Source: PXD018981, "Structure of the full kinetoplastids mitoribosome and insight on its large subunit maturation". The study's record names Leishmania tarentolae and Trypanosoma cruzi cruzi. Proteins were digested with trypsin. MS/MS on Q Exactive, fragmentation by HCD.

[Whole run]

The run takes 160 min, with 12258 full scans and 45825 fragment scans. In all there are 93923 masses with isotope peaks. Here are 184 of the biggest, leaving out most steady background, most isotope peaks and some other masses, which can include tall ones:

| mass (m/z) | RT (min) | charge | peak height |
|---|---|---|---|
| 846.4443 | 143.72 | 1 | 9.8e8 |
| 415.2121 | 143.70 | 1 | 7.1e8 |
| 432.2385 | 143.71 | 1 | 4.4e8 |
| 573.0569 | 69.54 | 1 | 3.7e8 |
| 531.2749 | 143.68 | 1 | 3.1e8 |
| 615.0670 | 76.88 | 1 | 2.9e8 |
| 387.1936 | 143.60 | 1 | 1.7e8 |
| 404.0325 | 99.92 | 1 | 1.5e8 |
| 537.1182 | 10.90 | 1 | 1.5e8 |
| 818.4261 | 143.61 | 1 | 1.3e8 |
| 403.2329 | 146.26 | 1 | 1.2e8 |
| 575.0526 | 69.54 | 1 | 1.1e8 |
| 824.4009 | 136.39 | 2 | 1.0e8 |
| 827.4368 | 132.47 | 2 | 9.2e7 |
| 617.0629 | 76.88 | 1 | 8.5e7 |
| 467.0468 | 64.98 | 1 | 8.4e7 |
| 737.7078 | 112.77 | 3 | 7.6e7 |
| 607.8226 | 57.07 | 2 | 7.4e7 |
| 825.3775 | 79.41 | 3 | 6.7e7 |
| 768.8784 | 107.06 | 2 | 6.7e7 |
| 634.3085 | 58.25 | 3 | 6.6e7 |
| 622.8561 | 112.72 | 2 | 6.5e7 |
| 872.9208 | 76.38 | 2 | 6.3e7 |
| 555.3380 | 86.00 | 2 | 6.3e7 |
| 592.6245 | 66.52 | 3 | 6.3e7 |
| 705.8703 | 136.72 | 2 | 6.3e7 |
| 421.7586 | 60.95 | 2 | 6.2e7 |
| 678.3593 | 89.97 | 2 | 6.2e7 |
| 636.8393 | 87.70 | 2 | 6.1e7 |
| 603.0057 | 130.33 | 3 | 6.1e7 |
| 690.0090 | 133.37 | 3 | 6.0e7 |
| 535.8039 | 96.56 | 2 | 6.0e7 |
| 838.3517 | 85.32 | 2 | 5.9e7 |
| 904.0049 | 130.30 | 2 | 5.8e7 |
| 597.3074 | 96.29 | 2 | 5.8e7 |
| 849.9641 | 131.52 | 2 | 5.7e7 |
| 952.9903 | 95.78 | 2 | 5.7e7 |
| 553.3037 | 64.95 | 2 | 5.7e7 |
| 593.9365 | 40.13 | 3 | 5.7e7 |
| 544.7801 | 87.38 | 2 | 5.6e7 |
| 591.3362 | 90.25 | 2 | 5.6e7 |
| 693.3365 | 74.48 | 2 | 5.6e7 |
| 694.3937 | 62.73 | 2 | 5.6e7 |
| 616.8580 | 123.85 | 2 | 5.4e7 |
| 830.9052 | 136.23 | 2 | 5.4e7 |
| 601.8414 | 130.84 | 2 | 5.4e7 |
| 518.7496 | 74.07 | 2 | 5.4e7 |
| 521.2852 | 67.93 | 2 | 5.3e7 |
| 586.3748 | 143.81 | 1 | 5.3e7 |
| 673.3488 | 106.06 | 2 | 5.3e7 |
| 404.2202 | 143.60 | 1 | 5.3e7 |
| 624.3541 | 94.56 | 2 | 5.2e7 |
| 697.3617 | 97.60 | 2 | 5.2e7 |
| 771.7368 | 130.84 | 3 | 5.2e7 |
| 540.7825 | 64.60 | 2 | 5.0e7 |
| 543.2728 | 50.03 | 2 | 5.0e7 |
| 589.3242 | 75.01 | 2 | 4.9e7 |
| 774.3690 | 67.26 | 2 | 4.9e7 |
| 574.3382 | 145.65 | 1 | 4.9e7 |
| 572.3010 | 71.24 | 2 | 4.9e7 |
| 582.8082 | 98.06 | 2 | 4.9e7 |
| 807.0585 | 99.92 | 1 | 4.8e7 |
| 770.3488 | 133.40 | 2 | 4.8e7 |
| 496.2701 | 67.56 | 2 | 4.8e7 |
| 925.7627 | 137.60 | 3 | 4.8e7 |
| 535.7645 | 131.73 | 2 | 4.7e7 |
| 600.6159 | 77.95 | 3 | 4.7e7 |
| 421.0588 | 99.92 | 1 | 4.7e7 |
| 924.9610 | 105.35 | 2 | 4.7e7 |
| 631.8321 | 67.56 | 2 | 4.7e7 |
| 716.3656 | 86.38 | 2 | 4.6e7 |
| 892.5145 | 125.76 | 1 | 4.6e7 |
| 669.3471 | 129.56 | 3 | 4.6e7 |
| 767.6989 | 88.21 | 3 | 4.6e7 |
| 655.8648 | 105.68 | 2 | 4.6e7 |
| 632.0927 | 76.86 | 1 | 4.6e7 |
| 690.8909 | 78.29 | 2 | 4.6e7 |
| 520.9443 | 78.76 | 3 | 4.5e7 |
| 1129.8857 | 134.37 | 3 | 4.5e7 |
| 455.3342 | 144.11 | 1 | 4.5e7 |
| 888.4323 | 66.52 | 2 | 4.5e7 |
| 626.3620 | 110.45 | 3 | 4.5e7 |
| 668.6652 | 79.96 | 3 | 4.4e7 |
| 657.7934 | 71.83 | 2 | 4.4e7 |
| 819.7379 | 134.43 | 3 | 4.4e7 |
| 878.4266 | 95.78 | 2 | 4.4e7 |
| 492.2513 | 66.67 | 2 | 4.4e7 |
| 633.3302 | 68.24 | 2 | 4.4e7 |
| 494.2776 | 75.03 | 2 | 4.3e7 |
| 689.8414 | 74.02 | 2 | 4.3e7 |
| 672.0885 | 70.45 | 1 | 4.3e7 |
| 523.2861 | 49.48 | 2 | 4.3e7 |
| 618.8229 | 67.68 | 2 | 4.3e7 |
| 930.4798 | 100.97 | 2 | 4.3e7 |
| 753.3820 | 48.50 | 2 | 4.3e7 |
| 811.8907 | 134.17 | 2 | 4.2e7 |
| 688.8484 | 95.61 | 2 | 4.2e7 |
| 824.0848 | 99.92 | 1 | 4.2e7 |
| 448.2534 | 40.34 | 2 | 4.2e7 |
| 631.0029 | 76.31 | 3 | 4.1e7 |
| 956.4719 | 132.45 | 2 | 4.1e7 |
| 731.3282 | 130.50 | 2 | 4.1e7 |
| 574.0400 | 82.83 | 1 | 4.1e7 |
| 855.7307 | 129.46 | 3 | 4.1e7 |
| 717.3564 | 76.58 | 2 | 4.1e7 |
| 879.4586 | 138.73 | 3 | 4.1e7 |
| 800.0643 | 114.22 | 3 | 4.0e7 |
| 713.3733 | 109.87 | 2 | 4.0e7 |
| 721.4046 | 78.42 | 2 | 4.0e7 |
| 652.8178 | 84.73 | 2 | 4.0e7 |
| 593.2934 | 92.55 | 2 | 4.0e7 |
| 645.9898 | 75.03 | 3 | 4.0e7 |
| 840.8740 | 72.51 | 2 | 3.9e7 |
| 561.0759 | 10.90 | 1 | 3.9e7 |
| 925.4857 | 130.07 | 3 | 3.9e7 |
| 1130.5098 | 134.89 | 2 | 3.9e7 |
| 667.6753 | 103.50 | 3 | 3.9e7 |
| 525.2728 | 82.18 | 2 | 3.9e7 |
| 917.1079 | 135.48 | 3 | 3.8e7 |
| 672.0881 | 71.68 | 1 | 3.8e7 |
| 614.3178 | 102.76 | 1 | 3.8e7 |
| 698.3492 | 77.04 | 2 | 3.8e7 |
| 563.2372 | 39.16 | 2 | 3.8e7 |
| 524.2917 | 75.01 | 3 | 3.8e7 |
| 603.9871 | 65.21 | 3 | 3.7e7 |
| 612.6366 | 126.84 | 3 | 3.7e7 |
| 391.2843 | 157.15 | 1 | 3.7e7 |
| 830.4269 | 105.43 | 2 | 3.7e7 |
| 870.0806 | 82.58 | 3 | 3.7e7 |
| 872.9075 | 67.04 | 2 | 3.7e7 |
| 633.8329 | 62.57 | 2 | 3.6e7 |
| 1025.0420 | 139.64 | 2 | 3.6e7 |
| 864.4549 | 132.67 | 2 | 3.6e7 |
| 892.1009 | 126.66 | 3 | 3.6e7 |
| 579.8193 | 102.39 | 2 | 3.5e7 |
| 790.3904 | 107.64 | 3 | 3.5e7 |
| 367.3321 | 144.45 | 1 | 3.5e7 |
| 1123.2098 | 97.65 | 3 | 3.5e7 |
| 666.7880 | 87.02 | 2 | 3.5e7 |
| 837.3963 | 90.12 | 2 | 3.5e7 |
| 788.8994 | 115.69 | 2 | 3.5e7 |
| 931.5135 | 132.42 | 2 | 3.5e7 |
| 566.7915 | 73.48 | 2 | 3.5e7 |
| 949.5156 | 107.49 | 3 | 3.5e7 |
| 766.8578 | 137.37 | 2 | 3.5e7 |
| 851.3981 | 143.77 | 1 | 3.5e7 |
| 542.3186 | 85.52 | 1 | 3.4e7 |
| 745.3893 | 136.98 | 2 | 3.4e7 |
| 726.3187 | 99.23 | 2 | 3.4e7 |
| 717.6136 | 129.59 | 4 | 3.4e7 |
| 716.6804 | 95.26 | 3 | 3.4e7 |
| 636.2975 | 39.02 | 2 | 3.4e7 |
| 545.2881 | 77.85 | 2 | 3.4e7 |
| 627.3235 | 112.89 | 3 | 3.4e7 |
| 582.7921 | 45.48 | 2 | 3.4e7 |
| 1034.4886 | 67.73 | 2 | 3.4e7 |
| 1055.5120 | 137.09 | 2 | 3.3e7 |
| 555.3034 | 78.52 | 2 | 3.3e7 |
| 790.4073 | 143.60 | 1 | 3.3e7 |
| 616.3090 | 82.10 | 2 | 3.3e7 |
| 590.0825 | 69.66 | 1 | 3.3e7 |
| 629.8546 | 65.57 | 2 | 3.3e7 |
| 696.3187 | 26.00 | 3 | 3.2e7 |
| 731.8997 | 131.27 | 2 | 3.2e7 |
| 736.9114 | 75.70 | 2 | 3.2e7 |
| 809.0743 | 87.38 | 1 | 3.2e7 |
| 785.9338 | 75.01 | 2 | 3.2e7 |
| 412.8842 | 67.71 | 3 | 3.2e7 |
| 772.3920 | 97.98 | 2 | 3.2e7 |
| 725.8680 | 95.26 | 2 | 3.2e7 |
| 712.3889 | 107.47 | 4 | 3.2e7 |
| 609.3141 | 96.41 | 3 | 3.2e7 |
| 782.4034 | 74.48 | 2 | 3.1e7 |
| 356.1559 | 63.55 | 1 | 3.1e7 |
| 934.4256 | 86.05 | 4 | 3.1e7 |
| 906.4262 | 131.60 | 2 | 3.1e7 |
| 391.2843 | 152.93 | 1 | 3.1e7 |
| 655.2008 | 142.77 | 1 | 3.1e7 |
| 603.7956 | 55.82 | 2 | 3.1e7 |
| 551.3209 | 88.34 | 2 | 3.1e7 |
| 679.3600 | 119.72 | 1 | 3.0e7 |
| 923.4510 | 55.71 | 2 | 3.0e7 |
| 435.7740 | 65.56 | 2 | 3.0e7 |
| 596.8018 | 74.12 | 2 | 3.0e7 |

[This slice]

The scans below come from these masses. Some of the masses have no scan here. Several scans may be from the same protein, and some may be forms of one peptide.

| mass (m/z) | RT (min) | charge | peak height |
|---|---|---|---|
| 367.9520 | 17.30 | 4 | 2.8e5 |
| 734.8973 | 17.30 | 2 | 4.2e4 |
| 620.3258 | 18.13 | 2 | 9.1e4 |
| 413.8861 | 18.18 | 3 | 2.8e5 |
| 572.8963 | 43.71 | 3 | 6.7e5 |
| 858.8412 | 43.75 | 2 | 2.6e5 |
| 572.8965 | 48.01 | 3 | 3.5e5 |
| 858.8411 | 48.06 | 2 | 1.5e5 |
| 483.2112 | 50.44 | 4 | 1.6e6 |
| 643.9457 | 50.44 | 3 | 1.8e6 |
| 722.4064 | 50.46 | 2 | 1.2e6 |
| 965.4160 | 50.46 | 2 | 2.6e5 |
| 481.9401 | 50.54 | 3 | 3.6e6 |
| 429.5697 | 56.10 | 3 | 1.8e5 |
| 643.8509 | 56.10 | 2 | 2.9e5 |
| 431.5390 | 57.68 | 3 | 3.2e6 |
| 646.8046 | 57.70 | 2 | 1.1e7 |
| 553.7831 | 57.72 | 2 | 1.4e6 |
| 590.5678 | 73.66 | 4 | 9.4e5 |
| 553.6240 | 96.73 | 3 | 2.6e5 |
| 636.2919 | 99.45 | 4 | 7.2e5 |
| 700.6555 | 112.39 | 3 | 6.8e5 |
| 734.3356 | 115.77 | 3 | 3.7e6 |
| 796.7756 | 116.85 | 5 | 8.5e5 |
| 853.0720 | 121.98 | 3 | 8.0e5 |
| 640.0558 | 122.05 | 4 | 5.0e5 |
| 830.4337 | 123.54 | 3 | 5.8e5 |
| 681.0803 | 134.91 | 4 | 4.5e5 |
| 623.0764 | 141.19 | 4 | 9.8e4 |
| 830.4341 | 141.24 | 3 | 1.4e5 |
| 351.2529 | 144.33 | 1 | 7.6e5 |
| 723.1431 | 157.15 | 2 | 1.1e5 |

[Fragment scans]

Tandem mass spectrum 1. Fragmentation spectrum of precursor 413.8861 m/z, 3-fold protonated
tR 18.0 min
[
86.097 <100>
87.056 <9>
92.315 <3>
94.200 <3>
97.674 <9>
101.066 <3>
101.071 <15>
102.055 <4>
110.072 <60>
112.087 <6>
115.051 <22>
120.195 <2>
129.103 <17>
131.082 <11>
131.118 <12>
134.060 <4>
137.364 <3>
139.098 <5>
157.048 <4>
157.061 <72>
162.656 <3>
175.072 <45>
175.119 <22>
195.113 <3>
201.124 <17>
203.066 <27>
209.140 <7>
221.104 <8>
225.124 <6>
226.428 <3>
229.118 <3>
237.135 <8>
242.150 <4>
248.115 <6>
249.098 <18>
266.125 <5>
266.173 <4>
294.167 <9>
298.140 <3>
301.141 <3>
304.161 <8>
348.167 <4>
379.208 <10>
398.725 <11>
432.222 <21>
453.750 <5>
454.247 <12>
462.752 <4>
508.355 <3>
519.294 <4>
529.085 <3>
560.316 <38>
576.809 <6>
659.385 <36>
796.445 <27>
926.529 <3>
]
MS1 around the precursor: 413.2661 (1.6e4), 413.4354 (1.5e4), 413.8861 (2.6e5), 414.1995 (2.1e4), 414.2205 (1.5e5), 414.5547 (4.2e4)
Ranked matches: {"SDIQHVKQER": "near certain"}
Labelled peaks: 86.097 (Imm-L/I); 101.071 (Imm-Q); 102.055 (Imm-E); 110.072 (Imm-H); 112.087 (Imm-R-NH3); 175.072 (a2); 175.119 (y1); 201.124 (internal DI-CO); 203.066 (b2); 209.140 (internal HV-CO); 229.118 (internal DI); 237.135 (internal HV); 242.150 (internal IQ); 266.125 (internal QH); 298.140 (b3-H2O); 304.161 (y2); 379.208 (internal IQH); 398.725 (y6^2+); 432.222 (y3); 453.750 (y7-H2O^2+); 462.752 (y7^2+); 519.294 (y8^2+); 560.316 (y4); 576.809 (y9^2+); 659.385 (y5); 796.445 (y6)

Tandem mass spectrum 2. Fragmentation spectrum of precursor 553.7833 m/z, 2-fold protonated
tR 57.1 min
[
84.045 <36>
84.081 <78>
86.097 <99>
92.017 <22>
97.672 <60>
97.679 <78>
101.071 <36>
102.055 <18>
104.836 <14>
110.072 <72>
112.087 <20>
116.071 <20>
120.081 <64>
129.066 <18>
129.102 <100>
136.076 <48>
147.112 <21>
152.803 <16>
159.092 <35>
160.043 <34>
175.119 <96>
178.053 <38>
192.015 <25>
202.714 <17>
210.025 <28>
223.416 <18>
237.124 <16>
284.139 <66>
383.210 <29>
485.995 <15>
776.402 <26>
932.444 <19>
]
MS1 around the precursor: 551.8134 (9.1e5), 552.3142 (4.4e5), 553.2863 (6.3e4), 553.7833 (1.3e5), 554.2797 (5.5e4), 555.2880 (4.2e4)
Ranked matches: unidentified

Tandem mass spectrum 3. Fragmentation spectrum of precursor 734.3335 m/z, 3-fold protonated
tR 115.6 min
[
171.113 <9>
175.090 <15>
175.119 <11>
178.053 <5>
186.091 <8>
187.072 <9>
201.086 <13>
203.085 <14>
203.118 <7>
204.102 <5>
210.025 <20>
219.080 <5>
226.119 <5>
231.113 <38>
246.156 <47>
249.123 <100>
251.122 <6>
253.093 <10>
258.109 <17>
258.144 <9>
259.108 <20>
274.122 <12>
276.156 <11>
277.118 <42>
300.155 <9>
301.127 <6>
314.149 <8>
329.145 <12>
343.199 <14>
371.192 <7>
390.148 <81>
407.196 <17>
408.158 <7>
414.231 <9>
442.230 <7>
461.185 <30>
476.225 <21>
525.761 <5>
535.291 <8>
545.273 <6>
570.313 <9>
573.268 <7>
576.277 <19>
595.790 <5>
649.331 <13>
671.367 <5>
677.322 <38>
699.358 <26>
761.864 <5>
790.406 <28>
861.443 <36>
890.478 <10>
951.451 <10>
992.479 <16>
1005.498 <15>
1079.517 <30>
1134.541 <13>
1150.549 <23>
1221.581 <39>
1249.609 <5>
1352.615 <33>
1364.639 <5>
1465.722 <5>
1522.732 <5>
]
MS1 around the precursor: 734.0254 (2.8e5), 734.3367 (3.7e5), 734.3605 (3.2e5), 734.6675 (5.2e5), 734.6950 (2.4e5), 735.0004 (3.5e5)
Ranked matches: {"EFMAAEGIMSEDQLNKMEK": "near certain"}
Labelled peaks: 171.113 (internal GI); 175.090 (internal MA-CO); 187.072 (internal EG); 201.086 (internal AE); 203.085 (internal MA); 204.102 (y3^2+); 219.080 (internal MS); 249.123 (a2); 258.109 (internal AEG); 258.144 (y2-H2O); 259.108 (b2-H2O); 274.122 (internal MAA); 276.156 (y2); 277.118 (b2); 300.155 (internal EGI); 329.145 (internal AAEG); 371.192 (internal AEGI); 390.148 (b3-H2O); 407.196 (y3); 408.158 (b3); 461.185 (b4-H2O); 535.291 (y4); 649.331 (y5); 761.864 (y13^2+); 890.478 (y7); 1005.498 (y8); 1134.541 (y9); 1221.581 (y10); 1352.615 (y11); 1465.722 (y12); 1522.732 (y13)
Likely interfering peptide: RNWLEHDVASMALTSQDAR (3+), giving 175.119 (y1); 246.156 (y2); 570.313 (b4); 576.277 (y5); 677.322 (y6); 699.358 (b5); 790.406 (y7); 861.443 (y8); 992.479 (y9); 1079.517 (y10); 1150.549 (y11); 1364.639 (y13)

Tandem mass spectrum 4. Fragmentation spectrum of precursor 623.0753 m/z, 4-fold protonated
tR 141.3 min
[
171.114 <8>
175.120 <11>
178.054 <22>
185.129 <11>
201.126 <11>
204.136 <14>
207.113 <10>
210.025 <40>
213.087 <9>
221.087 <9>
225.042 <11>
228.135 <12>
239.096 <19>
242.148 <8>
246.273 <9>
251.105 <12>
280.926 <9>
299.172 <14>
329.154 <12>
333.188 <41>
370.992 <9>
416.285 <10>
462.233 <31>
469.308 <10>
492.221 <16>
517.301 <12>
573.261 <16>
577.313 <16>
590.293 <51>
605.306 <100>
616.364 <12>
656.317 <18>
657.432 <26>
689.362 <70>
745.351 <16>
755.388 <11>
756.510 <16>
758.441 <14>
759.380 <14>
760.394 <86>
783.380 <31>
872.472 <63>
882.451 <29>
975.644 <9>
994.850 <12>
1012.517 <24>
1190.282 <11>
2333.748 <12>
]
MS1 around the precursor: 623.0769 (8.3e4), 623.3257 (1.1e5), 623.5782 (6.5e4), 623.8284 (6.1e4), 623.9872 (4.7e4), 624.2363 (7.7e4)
Ranked matches: {"RGDYIPGIKVDGMDVLAVQEGTR": "near certain"}
Labelled peaks: 171.114 (internal GI); 175.120 (y1); 185.129 (internal LA); 228.135 (internal VQ); 299.172 (internal AVQ); 329.154 (b3); 333.188 (y3); 462.233 (y4); 492.221 (b4); 573.261 (y5-NH3); 577.313 (b16^3+); 590.293 (y5); 605.306 (b5); 689.362 (y6); 759.380 (b7); 760.394 (y7); 872.472 (b8)

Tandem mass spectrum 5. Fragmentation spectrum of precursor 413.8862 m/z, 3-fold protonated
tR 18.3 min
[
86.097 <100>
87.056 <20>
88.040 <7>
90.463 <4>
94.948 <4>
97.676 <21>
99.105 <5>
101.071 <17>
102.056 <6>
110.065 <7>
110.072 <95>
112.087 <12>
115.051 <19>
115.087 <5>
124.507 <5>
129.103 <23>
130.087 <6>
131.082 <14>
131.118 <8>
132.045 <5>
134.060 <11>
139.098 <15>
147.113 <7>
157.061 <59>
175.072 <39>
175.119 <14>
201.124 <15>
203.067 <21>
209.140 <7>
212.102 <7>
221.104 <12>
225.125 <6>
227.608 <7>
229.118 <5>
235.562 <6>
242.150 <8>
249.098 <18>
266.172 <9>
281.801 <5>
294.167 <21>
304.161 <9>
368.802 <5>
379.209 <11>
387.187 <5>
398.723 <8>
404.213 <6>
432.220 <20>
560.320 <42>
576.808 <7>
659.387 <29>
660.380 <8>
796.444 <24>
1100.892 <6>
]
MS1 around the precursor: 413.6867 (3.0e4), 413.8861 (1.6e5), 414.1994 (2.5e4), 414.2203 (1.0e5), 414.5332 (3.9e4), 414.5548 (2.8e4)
Same precursor as scan 1 and at about the same time. Shared peaks include scan 1's y1, y2, y3, y4, y5, y6, y6^2+ and y9^2+.
Ranked matches: {"SDIQHVKQER": "near certain"}
Labelled peaks: 86.097 (Imm-L/I); 88.040 (Imm-D); 101.071 (Imm-Q); 102.056 (Imm-E); 110.072 (Imm-H); 112.087 (Imm-R-NH3); 175.072 (a2); 175.119 (y1); 201.124 (internal DI-CO); 203.067 (b2); 229.118 (internal DI); 242.150 (internal IQ); 304.161 (y2); 379.209 (internal IQH); 398.723 (y6^2+); 432.220 (y3); 560.320 (y4); 576.808 (y9^2+); 659.387 (y5); 796.444 (y6)

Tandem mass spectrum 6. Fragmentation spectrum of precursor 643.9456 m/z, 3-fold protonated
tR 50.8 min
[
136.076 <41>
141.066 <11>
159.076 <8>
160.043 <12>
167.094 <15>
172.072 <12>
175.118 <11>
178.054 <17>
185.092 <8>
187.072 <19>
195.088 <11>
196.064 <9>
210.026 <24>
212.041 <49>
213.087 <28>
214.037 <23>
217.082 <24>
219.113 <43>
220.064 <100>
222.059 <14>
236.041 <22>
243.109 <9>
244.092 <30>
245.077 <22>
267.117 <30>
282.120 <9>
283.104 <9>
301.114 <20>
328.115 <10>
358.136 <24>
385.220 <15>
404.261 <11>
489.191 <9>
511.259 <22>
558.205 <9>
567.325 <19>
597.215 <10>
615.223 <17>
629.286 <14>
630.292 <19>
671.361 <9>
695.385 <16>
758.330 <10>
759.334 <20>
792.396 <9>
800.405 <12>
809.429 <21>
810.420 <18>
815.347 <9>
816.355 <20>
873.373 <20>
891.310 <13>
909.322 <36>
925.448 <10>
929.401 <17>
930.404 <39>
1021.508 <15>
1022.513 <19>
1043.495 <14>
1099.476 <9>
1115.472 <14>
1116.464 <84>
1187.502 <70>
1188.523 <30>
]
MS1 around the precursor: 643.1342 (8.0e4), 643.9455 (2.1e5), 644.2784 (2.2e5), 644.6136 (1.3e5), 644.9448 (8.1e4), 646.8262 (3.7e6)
Ranked matches: {"YMGHSMSDPDNQYRTK": "very likely"}
Labelled peaks: 136.076 (Imm-Y); 267.117 (a2); 404.261 (y3); 489.191 (b4); 511.259 (y8^2+); 567.325 (y4); 695.385 (y5); 792.396 (y6-NH3); 809.429 (y6); 891.310 (b8-H2O); 909.322 (b8); 1021.508 (y8); 1022.513 (y8 M+1)

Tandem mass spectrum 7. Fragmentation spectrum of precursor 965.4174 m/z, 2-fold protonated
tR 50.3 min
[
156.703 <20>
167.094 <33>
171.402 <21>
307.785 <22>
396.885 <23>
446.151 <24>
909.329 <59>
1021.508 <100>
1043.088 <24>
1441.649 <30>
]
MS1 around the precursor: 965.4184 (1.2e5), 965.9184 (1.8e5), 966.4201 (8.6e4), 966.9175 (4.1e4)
Ranked matches: {"YMGHSMSDPDNQYRTK": "toss-up"}
Labelled peaks: 909.329 (b8); 1021.508 (y8); 1441.649 (y12)

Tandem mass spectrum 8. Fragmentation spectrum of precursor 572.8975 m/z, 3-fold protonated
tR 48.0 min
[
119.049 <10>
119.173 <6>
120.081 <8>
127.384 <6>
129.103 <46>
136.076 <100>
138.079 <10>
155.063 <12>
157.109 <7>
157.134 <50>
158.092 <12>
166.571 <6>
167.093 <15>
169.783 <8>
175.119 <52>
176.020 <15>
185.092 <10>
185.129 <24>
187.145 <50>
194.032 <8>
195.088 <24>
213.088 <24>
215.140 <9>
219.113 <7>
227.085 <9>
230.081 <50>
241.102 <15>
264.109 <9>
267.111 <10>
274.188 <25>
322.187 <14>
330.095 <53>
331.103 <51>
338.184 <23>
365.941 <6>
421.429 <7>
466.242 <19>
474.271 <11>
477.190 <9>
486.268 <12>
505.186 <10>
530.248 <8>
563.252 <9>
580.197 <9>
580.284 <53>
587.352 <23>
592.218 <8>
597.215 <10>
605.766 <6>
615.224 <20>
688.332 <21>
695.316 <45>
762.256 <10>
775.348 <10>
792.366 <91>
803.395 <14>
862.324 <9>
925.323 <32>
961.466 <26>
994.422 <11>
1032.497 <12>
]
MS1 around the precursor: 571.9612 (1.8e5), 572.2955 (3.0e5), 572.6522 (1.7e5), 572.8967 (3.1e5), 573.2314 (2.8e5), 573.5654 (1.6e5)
Ranked matches: {"YM[Oxidation]GHSMSDPDNQYR": "very likely", "YMGHSM[Oxidation]SDPDNQYR": "long shot"}
Labelled peaks under the best match: 136.076 (Imm-Y); 157.109 (y1-H2O); 158.092 (y1-NH3); 175.119 (y1); 338.184 (y2); 466.242 (y3); 477.190 (a4); 505.186 (b4); 563.252 (y4-NH3); 580.284 (y4); 592.218 (b5); 695.316 (y5); 775.348 (y6-NH3); 792.366 (y6); 925.323 (b8); 994.422 (y8)

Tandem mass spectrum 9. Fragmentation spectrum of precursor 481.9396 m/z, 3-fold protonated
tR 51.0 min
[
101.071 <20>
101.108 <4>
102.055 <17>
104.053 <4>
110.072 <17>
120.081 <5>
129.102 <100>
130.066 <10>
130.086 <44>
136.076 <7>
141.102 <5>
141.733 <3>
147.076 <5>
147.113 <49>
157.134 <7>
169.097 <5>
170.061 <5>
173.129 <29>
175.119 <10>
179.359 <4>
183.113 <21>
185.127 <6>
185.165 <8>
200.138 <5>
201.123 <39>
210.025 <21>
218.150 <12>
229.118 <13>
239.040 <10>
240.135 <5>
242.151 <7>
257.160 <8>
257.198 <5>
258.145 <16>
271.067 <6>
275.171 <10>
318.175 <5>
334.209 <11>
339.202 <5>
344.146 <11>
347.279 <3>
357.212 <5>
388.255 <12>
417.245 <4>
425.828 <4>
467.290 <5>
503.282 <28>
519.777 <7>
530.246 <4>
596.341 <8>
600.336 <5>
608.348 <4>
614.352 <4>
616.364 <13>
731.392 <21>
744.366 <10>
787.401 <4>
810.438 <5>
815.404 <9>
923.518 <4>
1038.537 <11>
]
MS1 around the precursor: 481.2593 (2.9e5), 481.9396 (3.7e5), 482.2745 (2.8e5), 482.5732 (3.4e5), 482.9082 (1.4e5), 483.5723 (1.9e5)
Ranked matches: {"EVKKEVDLDLQK": "near certain"}
Labelled peaks: 101.071 (Imm-Q); 101.108 (Imm-K); 102.055 (a1); 129.102 (y1-H2O); 130.086 (y1-NH3); 147.113 (y1); 201.123 (a2); 229.118 (b2); 242.151 (internal LQ); 257.160 (y2-H2O); 257.198 (internal KK); 258.145 (y2-NH3); 275.171 (y2); 339.202 (b3-H2O); 344.146 (internal EVD); 357.212 (b3); 388.255 (y3); 503.282 (y4); 519.777 (b9-H2O^2+); 596.341 (b5-H2O); 608.348 (y10^2+); 614.352 (b5); 616.364 (y5); 731.392 (y6); 810.438 (b7-H2O); 923.518 (b8-H2O); 1038.537 (b9-H2O)

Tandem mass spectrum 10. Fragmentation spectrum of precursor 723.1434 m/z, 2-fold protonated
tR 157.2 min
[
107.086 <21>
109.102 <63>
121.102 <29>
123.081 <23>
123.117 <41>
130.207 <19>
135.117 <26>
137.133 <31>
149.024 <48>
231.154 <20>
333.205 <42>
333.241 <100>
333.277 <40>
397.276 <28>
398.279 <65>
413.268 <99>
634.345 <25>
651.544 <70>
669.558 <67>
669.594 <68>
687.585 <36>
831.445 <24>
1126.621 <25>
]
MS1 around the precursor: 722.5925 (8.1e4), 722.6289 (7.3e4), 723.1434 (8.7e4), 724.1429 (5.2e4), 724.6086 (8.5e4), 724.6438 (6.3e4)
Ranked matches: none found

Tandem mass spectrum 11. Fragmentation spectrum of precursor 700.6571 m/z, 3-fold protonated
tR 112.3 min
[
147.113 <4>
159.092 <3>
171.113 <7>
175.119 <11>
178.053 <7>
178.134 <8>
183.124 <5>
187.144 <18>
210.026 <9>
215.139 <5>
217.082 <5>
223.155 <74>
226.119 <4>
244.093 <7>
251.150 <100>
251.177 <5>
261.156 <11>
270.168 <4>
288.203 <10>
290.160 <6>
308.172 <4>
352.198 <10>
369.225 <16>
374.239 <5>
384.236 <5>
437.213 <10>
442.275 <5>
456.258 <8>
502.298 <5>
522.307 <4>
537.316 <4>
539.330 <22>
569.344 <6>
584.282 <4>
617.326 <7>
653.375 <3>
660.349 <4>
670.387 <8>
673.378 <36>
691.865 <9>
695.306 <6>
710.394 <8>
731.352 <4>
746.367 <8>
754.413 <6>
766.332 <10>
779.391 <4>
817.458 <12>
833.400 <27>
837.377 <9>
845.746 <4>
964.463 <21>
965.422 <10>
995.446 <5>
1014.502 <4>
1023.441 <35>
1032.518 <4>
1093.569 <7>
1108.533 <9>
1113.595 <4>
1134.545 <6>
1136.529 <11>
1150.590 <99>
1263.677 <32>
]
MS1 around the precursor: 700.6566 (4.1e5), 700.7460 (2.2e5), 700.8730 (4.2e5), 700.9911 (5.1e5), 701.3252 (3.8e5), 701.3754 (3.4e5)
Ranked matches: {"MREFMAAEGIMSEDQLNK": "near certain"}
Labelled peaks: 147.113 (y1); 261.156 (y2); 374.239 (y3); 502.298 (y4); 617.326 (y5); 695.306 (b5); 746.367 (y6); 766.332 (b6); 833.400 (y7); 837.377 (b7); 995.446 (a9); 1023.441 (b9); 1108.533 (a10); 1134.545 (y10); 1136.529 (b10)

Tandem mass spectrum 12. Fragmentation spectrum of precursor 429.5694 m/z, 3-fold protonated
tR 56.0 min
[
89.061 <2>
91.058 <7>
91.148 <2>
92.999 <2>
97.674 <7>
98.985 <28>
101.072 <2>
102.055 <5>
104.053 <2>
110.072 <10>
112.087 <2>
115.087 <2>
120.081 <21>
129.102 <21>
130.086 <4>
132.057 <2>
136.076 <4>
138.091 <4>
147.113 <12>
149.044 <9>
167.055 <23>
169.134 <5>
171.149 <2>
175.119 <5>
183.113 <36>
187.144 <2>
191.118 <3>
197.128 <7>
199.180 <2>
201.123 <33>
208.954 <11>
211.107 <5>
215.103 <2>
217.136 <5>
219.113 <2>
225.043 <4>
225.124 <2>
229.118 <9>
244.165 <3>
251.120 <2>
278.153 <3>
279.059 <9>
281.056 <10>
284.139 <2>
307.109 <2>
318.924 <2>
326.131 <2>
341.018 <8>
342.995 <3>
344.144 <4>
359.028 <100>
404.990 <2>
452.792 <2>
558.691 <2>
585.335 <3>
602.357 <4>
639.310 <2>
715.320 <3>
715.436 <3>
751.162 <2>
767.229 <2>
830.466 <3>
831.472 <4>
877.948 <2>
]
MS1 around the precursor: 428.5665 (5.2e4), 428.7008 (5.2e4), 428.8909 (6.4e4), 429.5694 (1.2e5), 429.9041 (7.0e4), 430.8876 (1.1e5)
Ranked matches: {"EVDLDLQKAQK": "near certain"}
Labelled peaks: 101.072 (Imm-Q); 102.055 (a1); 129.102 (y1-H2O); 130.086 (y1-NH3); 138.091 (y2^2+); 147.113 (y1); 201.123 (a2); 211.107 (b2-H2O); 229.118 (b2); 326.131 (b3-H2O); 344.144 (b3); 585.335 (y5-NH3); 602.357 (y5); 715.436 (y6); 830.466 (y7)

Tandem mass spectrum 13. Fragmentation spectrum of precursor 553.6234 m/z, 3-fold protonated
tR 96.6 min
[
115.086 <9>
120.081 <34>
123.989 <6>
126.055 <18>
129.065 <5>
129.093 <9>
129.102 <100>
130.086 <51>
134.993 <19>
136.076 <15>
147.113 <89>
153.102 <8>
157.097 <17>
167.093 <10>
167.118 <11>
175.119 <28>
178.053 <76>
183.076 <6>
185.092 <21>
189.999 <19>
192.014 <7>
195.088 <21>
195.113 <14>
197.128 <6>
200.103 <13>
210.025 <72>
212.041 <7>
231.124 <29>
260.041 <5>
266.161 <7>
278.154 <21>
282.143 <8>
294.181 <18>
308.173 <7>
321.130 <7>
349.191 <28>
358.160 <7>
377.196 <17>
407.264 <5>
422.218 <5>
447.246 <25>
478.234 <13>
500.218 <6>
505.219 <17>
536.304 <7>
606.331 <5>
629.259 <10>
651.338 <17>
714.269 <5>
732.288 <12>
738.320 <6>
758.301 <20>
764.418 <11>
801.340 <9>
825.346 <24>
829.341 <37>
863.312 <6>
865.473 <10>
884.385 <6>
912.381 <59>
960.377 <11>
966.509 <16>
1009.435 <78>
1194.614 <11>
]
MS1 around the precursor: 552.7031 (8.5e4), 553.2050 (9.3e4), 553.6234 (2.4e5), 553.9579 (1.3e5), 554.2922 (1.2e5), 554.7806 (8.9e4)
Ranked matches: {"AQKHPMTTLDELFK": "near certain"}
Labelled peaks: 120.081 (Imm-F); 129.102 (y1-H2O); 130.086 (y1-NH3); 147.113 (y1); 183.076 (b2-NH3); 200.103 (b2); 294.181 (y2); 358.160 (internal LDE); 407.264 (y3); 447.246 (b4-H2O); 536.304 (y4); 651.338 (y5); 764.418 (y6); 865.473 (y7); 966.509 (y8); 1194.614 (y10)

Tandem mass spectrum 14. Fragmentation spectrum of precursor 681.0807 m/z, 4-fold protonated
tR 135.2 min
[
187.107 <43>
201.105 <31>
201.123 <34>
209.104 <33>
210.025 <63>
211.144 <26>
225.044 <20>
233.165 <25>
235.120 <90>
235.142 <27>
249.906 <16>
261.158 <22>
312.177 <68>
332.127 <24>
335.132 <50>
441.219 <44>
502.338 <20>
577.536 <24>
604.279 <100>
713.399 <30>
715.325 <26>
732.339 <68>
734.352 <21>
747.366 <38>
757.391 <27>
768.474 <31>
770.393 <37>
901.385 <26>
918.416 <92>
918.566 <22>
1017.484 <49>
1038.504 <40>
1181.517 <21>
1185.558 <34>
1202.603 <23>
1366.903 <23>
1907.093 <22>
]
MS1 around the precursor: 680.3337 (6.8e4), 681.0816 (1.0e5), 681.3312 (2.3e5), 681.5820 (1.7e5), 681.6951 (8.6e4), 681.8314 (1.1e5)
Ranked matches: {"HPMTTLDELFKDIYVGEQYEHR": "very likely"}
Labelled peaks: 233.165 (internal LF-CO); 235.120 (b2); 261.158 (internal LF); 312.177 (y2); 441.219 (y3); 604.279 (y4); 715.325 (y5-NH3); 732.339 (y5); 901.385 (y7-NH3); 918.416 (y7); 1017.484 (y8); 1038.504 (b9); 1185.558 (b10)

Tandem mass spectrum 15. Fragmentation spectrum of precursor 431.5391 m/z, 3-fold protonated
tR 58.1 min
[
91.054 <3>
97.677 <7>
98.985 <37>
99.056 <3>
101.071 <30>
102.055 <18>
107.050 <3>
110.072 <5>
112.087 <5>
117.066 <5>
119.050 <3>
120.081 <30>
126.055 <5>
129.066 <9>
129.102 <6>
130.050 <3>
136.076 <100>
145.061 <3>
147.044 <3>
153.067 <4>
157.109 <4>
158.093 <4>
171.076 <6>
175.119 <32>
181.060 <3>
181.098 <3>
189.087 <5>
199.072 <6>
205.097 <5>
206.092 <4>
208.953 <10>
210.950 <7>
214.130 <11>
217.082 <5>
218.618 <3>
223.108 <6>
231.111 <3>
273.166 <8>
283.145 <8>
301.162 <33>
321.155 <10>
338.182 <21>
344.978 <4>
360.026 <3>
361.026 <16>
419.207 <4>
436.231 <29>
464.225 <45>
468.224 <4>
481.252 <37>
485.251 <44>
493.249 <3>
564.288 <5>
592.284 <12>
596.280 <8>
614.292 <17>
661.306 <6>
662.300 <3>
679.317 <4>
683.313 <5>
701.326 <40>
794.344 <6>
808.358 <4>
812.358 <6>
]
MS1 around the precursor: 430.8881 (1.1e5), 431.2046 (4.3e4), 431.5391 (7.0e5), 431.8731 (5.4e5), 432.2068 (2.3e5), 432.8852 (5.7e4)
Ranked matches: {"RGSYQSEFYR": "near certain"}
Labelled peaks: 99.056 (b2-NH3^2+); 101.071 (Imm-Q); 102.055 (Imm-E); 112.087 (Imm-R-NH3); 117.066 (internal GS-CO); 120.081 (Imm-F); 136.076 (Imm-Y); 145.061 (internal GS); 157.109 (y1-H2O); 158.093 (y1-NH3); 175.119 (y1); 189.087 (internal SE-CO); 199.072 (internal SE-H2O); 214.130 (b2); 217.082 (internal SE); 273.166 (a3); 301.162 (b3); 321.155 (y2-NH3); 338.182 (y2); 436.231 (a4); 464.225 (b4); 468.224 (y3-NH3); 485.251 (y3); 564.288 (a5); 592.284 (b5); 596.280 (y4-H2O); 614.292 (y4); 661.306 (b6-H2O); 679.317 (b6); 683.313 (y5-H2O); 701.326 (y5); 808.358 (b7); 812.358 (y6-NH3)

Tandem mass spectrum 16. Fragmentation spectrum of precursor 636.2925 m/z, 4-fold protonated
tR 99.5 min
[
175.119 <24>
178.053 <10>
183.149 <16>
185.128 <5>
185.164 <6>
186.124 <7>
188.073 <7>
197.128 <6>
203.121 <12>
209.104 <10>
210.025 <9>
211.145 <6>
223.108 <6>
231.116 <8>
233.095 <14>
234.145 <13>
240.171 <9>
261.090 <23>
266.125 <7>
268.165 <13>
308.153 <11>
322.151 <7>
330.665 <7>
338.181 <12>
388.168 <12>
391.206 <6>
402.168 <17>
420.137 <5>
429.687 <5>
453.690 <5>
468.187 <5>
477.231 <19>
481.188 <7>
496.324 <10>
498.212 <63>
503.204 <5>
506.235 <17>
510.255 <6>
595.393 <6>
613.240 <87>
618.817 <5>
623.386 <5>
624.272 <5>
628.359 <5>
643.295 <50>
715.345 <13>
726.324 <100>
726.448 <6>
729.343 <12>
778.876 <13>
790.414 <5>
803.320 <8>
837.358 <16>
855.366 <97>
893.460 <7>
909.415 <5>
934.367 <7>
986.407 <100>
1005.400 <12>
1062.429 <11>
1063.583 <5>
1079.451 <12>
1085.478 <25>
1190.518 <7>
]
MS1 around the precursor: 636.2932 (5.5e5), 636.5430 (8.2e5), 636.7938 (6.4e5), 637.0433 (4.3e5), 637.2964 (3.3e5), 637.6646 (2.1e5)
Ranked matches: {"YARDHC[Carbamidomethyl]MAGKGPIVMELDC[Carbamidomethyl]YR": "near certain"}
Labelled peaks: 175.119 (y1); 183.149 (internal PI-CO); 186.124 (internal GK); 203.121 (internal VM-CO); 211.145 (internal PI); 231.116 (internal VM); 233.095 (internal ME-CO); 261.090 (internal ME); 268.165 (internal GPI); 322.151 (b5^2+); 338.181 (y2); 391.206 (b3); 402.168 (b6^2+); 420.137 (internal C[Carbamidomethyl]MAG); 481.188 (y3-NH3); 498.212 (y3); 503.204 (b8^2+); 506.235 (b4); 613.240 (y4); 624.272 (b11^2+); 643.295 (b5); 726.324 (y5); 729.343 (b13^2+); 778.876 (b14^2+); 803.320 (b6); 837.358 (y6-H2O); 855.366 (y6); 934.367 (b7); 986.407 (y7); 1005.400 (b8); 1062.429 (b9); 1085.478 (y8); 1190.518 (b10)

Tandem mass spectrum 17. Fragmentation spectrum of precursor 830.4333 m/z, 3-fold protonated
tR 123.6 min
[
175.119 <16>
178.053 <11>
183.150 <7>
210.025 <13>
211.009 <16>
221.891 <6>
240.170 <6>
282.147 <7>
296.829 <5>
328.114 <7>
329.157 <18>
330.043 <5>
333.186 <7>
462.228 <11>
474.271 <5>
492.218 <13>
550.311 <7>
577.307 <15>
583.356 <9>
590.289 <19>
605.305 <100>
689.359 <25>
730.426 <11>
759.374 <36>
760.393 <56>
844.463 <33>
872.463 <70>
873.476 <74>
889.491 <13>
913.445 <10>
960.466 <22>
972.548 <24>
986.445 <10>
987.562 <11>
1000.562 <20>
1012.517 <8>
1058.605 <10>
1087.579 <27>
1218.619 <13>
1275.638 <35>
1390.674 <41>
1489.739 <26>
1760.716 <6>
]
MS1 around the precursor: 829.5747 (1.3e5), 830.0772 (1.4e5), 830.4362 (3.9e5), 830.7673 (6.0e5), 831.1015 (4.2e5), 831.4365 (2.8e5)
Same neutral mass as scan 4, at another charge, but 18 min earlier. The peaks in common include scan 4's b7, b8, y1, y3, y4, y5, y6 and y7.
Ranked matches: {"RGDYIPGIKVDGMDVLAVQEGTR": "near certain"}
Labelled peaks: 175.119 (y1); 329.157 (b3); 333.186 (y3); 462.228 (y4); 492.218 (b4); 550.311 (b10^2+); 577.307 (a5); 590.289 (y5); 605.305 (b5); 689.359 (y6); 759.374 (b7); 760.393 (y7); 844.463 (a8); 872.463 (b8); 873.476 (y8); 972.548 (y9); 1000.562 (b9); 1087.579 (y10); 1218.619 (y11); 1275.638 (y12); 1390.674 (y13); 1489.739 (y14)

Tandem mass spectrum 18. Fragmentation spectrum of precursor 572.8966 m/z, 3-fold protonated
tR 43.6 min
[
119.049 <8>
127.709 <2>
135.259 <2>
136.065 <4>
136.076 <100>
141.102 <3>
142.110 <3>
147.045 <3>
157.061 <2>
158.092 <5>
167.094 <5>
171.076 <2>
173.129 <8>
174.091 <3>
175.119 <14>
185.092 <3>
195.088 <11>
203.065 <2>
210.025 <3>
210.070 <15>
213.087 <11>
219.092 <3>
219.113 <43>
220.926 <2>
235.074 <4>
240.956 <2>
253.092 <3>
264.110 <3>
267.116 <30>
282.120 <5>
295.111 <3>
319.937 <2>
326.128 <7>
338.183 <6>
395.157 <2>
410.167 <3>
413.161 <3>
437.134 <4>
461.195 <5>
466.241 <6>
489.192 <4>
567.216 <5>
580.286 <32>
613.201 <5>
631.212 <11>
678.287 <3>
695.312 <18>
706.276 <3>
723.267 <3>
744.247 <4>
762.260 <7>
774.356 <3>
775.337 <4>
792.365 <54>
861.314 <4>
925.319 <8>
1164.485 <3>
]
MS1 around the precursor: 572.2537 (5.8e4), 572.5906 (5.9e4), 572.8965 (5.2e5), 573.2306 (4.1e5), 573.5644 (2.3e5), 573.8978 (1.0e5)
The same precursor as scan 8, but 4 min earlier. A modification may sit on another residue here, which would move the fragments between the two sites. Recurring here: scan 8's b8, y1, y2, y3, y4, y5 and y6.
Ranked matches: {"YMGHSM[Oxidation]SDPDNQYR": "near certain"}
Labelled peaks: 136.076 (Imm-Y); 158.092 (y1-NH3); 167.094 (internal GH-CO); 175.119 (y1); 185.092 (internal DP-CO); 195.088 (internal GH); 203.065 (internal SD); 213.087 (internal DP); 235.074 (internal SM[Oxidation]); 264.110 (internal GHS-H2O); 267.116 (a2); 282.120 (internal GHS); 295.111 (b2); 326.128 (internal MGH); 338.183 (y2); 413.161 (internal MGHS); 437.134 (internal SM[Oxidation]SD); 461.195 (a4); 466.241 (y3); 489.192 (b4); 580.286 (y4); 678.287 (y5-NH3); 695.312 (y5); 723.267 (b6); 774.356 (y6-H2O); 775.337 (y6-NH3); 792.365 (y6); 925.319 (b8)

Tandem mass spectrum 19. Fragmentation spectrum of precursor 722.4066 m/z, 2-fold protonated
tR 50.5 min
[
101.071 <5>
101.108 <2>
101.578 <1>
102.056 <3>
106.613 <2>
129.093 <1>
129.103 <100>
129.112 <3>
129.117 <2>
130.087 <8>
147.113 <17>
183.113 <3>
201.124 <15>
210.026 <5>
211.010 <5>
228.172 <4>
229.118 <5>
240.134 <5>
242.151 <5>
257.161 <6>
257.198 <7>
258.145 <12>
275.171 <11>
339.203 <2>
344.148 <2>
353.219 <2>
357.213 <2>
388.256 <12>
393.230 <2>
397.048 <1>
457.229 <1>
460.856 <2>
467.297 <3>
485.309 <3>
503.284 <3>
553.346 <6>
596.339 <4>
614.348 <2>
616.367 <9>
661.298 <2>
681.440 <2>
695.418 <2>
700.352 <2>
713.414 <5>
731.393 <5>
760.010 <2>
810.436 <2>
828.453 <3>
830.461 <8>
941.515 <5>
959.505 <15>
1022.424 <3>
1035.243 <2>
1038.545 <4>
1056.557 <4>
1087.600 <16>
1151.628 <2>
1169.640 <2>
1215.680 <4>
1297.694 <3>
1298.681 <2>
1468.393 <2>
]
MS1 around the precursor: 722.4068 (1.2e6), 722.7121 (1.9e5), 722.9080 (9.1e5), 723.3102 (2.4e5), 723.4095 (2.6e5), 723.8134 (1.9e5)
The same neutral mass as scan 9, at another charge. The peaks in common include that scan's b3, b5, y1, y2, y3, y4, y5 and y6.
Ranked matches: {"EVKKEVDLDLQK": "near certain"}
Labelled peaks: 101.071 (Imm-Q); 101.108 (Imm-K); 102.056 (a1); 129.103 (y1-H2O); 130.087 (y1-NH3); 147.113 (y1); 201.124 (a2); 228.172 (internal VK); 229.118 (b2); 242.151 (internal LQ); 257.161 (y2-H2O); 257.198 (internal KK); 258.145 (y2-NH3); 275.171 (y2); 339.203 (b3-H2O); 344.148 (internal EVD); 357.213 (b3); 388.256 (y3); 457.229 (internal EVDL); 467.297 (b4-H2O); 485.309 (b4); 503.284 (y4); 596.339 (b5-H2O); 614.348 (b5); 616.367 (y5); 713.414 (b6); 731.393 (y6); 810.436 (b7-H2O); 828.453 (b7); 830.461 (y7); 959.505 (y8); 1038.545 (b9-H2O); 1056.557 (b9); 1087.600 (y9); 1151.628 (b10-H2O); 1169.640 (b10); 1297.694 (b11)

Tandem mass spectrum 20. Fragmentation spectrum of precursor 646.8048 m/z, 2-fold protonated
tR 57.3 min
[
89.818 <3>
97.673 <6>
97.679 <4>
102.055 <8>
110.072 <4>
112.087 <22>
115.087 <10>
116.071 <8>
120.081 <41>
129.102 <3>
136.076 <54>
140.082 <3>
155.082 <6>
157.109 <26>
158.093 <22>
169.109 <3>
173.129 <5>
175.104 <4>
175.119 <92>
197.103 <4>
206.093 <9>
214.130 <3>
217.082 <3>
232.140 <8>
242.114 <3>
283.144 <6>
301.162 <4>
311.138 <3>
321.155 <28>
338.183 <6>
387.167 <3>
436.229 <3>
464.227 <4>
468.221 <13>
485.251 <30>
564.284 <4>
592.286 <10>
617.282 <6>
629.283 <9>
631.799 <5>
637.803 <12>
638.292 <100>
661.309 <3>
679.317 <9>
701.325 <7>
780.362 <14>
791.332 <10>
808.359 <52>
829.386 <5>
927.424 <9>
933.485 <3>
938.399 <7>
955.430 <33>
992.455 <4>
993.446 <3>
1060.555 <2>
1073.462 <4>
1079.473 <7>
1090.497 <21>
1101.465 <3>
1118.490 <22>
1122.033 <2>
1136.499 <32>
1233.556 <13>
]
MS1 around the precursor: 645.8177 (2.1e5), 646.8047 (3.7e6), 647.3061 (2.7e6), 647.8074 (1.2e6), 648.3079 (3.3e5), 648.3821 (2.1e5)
The same neutral mass as scan 15, at another charge. Recurring here: that scan's b4, b5, b6, b7, y1, y2, y3 and y5.
Ranked matches: {"RGSYQSEFYR": "near certain"}
Labelled peaks: 102.055 (Imm-E); 112.087 (Imm-R-NH3); 120.081 (Imm-F); 136.076 (Imm-Y); 157.109 (y1-H2O); 158.093 (y1-NH3); 175.119 (y1); 197.103 (b2-NH3); 214.130 (b2); 217.082 (internal SE); 283.144 (internal FY-CO); 301.162 (b3); 311.138 (internal FY); 321.155 (y2-NH3); 338.183 (y2); 436.229 (a4); 464.227 (b4); 468.221 (y3-NH3); 485.251 (y3); 592.286 (b5); 637.803 (parent-H2O^2+); 638.292 (parent-NH3^2+); 661.309 (b6-H2O); 679.317 (b6); 701.325 (y5); 780.362 (a7); 791.332 (b7-NH3); 808.359 (b7); 829.386 (y6); 938.399 (b8-NH3); 955.430 (b8); 992.455 (y7); 1079.473 (y8); 1090.497 (a9); 1101.465 (b9-NH3); 1118.490 (b9); 1136.499 (y9)

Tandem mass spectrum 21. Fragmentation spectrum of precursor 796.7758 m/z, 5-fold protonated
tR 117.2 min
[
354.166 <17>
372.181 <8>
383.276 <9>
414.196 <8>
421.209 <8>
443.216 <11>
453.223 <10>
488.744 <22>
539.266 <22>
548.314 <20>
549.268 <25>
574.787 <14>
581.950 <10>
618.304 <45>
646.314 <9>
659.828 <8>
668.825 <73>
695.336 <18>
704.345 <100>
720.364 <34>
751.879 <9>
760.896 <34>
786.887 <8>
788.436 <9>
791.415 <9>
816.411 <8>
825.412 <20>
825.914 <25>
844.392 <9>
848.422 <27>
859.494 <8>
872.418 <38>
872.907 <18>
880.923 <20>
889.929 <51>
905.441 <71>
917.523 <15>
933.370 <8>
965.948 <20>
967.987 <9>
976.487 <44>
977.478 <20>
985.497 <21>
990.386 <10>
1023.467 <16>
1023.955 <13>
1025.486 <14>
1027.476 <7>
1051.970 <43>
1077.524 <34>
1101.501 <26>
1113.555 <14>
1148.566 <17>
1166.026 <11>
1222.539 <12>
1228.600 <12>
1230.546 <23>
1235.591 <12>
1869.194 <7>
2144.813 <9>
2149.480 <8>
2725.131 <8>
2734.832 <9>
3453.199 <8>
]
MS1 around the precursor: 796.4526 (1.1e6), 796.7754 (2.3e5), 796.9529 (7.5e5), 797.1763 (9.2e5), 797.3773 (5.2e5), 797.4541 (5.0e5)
Ranked matches: not identified

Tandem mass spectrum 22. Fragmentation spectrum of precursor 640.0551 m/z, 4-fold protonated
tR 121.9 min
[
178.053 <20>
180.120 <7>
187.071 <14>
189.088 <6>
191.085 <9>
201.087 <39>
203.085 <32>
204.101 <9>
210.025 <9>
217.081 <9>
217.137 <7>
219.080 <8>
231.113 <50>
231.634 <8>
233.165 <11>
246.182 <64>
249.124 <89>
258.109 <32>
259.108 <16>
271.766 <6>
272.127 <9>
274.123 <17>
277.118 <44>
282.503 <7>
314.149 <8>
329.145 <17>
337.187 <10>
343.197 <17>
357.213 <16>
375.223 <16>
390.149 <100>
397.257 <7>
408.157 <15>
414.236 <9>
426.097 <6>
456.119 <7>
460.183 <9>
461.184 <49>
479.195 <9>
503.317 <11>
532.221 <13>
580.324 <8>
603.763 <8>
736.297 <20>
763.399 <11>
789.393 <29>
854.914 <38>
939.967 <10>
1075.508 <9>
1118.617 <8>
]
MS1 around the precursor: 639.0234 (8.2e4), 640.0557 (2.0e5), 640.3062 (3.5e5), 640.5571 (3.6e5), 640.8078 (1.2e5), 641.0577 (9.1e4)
Against scan 3, the neutral mass is about 356.21 Da heavier. Shared peaks include that scan's b2 and b3. Shifted by that mass, divided by the ion's charge: that scan's y3 to 763.399 (y6 here), y13^2+ to 939.967 (y16^2+ here).
Ranked matches: {"EFMAAEGIMSEDQLNKMEKEVK": "near certain"}
Labelled peaks: 187.071 (internal EG); 189.088 (internal SE-CO); 191.085 (internal MS-CO); 201.087 (internal AE); 203.085 (internal MA); 217.081 (internal SE); 219.080 (internal MS); 246.182 (y2); 249.124 (a2); 258.109 (internal AEG); 259.108 (b2-H2O); 274.123 (internal MAA); 277.118 (b2); 329.145 (internal AAEG); 357.213 (y3-H2O); 375.223 (y3); 390.149 (b3-H2O); 408.157 (b3); 461.184 (b4-H2O); 479.195 (b4); 503.317 (y4); 532.221 (b5-H2O); 736.297 (b7); 763.399 (y6); 789.393 (y13^2+); 854.914 (y14^2+); 939.967 (y16^2+); 1118.617 (y9)

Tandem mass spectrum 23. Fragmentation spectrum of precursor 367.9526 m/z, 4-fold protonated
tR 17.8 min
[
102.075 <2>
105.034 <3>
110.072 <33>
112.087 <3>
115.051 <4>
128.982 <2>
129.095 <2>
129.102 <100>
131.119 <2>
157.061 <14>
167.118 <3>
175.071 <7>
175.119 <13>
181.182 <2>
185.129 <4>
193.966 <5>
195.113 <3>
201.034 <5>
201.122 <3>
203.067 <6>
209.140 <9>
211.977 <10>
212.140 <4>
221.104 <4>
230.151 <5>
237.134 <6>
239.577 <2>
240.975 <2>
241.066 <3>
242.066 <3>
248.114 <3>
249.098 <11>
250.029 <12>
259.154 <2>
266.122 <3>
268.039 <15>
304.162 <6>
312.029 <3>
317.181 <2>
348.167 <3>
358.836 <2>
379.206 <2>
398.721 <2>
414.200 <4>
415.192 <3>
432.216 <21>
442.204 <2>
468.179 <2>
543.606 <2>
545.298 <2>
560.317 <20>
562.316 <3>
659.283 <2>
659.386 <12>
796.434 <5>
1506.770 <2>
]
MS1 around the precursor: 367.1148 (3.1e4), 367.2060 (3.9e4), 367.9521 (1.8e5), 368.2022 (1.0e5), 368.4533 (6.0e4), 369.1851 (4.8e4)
Against scan 5, this peptide measures about 229.14 Da heavier. The peaks in common include that scan's y1, y2, y4, y5, y6 and y6^2+. Shifted by that mass: scan 5's b2 to 432.216 (b4 here).
Ranked matches: {"TKSDIQHVKQER": "near certain"}
Labelled peaks: 110.072 (Imm-H); 112.087 (Imm-R-NH3); 175.119 (y1); 212.140 (b2-H2O); 230.151 (b2); 304.162 (y2); 317.181 (b3); 398.721 (y6^2+); 414.200 (b4-H2O); 415.192 (y3-NH3); 432.216 (b4); 545.298 (b5); 560.317 (y4); 659.386 (y5); 796.434 (y6)

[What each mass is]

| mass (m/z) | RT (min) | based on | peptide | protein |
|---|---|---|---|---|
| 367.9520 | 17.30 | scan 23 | TKSDIQHVKQER | pyruvate dehydrogenase (acetyl-transferring) (A0A640KF87) |
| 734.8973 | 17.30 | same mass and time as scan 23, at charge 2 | TKSDIQHVKQER | pyruvate dehydrogenase (acetyl-transferring) (A0A640KF87) |
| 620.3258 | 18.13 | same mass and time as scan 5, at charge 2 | SDIQHVKQER | pyruvate dehydrogenase (acetyl-transferring) (A0A640KF87) |
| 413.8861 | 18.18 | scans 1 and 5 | SDIQHVKQER | pyruvate dehydrogenase (acetyl-transferring) (A0A640KF87) |
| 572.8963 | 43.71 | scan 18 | YMGHSM[Oxidation]SDPDNQYR | pyruvate dehydrogenase (acetyl-transferring) (A0A640KF87) |
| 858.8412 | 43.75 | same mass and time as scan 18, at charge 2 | YMGHSM[Oxidation]SDPDNQYR | pyruvate dehydrogenase (acetyl-transferring) (A0A640KF87) |
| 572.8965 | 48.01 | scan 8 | YM[Oxidation]GHSMSDPDNQYR (site uncertain) | pyruvate dehydrogenase (acetyl-transferring) (A0A640KF87) |
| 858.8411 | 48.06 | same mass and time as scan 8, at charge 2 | YM[Oxidation]GHSMSDPDNQYR (site uncertain) | pyruvate dehydrogenase (acetyl-transferring) (A0A640KF87) |
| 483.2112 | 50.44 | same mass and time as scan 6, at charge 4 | YMGHSMSDPDNQYRTK | pyruvate dehydrogenase (acetyl-transferring) (A0A640KF87) |
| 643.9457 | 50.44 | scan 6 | YMGHSMSDPDNQYRTK | pyruvate dehydrogenase (acetyl-transferring) (A0A640KF87) |
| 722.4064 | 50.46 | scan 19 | EVKKEVDLDLQK | pyruvate dehydrogenase (acetyl-transferring) (A0A640KF87) |
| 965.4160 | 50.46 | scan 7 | YMGHSMSDPDNQYRTK (uncertain) | pyruvate dehydrogenase (acetyl-transferring) (A0A640KF87), if the peptide is right |
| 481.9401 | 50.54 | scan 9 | EVKKEVDLDLQK | pyruvate dehydrogenase (acetyl-transferring) (A0A640KF87) |
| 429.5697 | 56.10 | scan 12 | EVDLDLQKAQK | pyruvate dehydrogenase (acetyl-transferring) (A0A640KF87) |
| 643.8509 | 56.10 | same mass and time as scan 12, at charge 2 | EVDLDLQKAQK | pyruvate dehydrogenase (acetyl-transferring) (A0A640KF87) |
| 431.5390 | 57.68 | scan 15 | RGSYQSEFYR | pyruvate dehydrogenase (acetyl-transferring) (A0A640KF87) |
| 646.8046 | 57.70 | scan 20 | RGSYQSEFYR | pyruvate dehydrogenase (acetyl-transferring) (A0A640KF87) |
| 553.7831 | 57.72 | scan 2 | no label | - |
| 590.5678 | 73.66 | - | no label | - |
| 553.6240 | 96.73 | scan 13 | AQKHPMTTLDELFK | pyruvate dehydrogenase (acetyl-transferring) (A0A640KF87) |
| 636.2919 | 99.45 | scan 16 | YARDHC[Carbamidomethyl]MAGKGPIVMELDC[Carbamidomethyl]YR | pyruvate dehydrogenase (acetyl-transferring) (A0A640KF87) |
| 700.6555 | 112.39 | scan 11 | MREFMAAEGIMSEDQLNK | pyruvate dehydrogenase (acetyl-transferring) (A0A640KF87) |
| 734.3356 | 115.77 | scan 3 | EFMAAEGIMSEDQLNKMEK | pyruvate dehydrogenase (acetyl-transferring) (A0A640KF87) |
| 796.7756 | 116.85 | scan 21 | no label | - |
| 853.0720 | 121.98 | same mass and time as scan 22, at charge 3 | EFMAAEGIMSEDQLNKMEKEVK | pyruvate dehydrogenase (acetyl-transferring) (A0A640KF87) |
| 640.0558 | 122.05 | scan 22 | EFMAAEGIMSEDQLNKMEKEVK | pyruvate dehydrogenase (acetyl-transferring) (A0A640KF87) |
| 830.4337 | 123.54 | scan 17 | RGDYIPGIKVDGMDVLAVQEGTR | pyruvate dehydrogenase (acetyl-transferring) (A0A640KF87) |
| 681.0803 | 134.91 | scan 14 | HPMTTLDELFKDIYVGEQYEHR | pyruvate dehydrogenase (acetyl-transferring) (A0A640KF87) |
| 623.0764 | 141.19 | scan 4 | RGDYIPGIKVDGMDVLAVQEGTR | pyruvate dehydrogenase (acetyl-transferring) (A0A640KF87) |
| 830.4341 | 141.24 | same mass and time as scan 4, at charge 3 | RGDYIPGIKVDGMDVLAVQEGTR | pyruvate dehydrogenase (acetyl-transferring) (A0A640KF87) |
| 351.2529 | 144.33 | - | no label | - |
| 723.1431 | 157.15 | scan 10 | no label | - |

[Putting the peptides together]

- Scans 1, 3, 4, 5, 6, 8, 9, 11, 12, 13, 14, 15, 16, 17, 18, 19, 20, 22 and 23: 14 peptides of pyruvate dehydrogenase (acetyl-transferring) (LtaPh_1813400, A0A640KF87). These scans cover residues 226-305 and 311-368 of its 378 residues. Scan 7 may belong here too.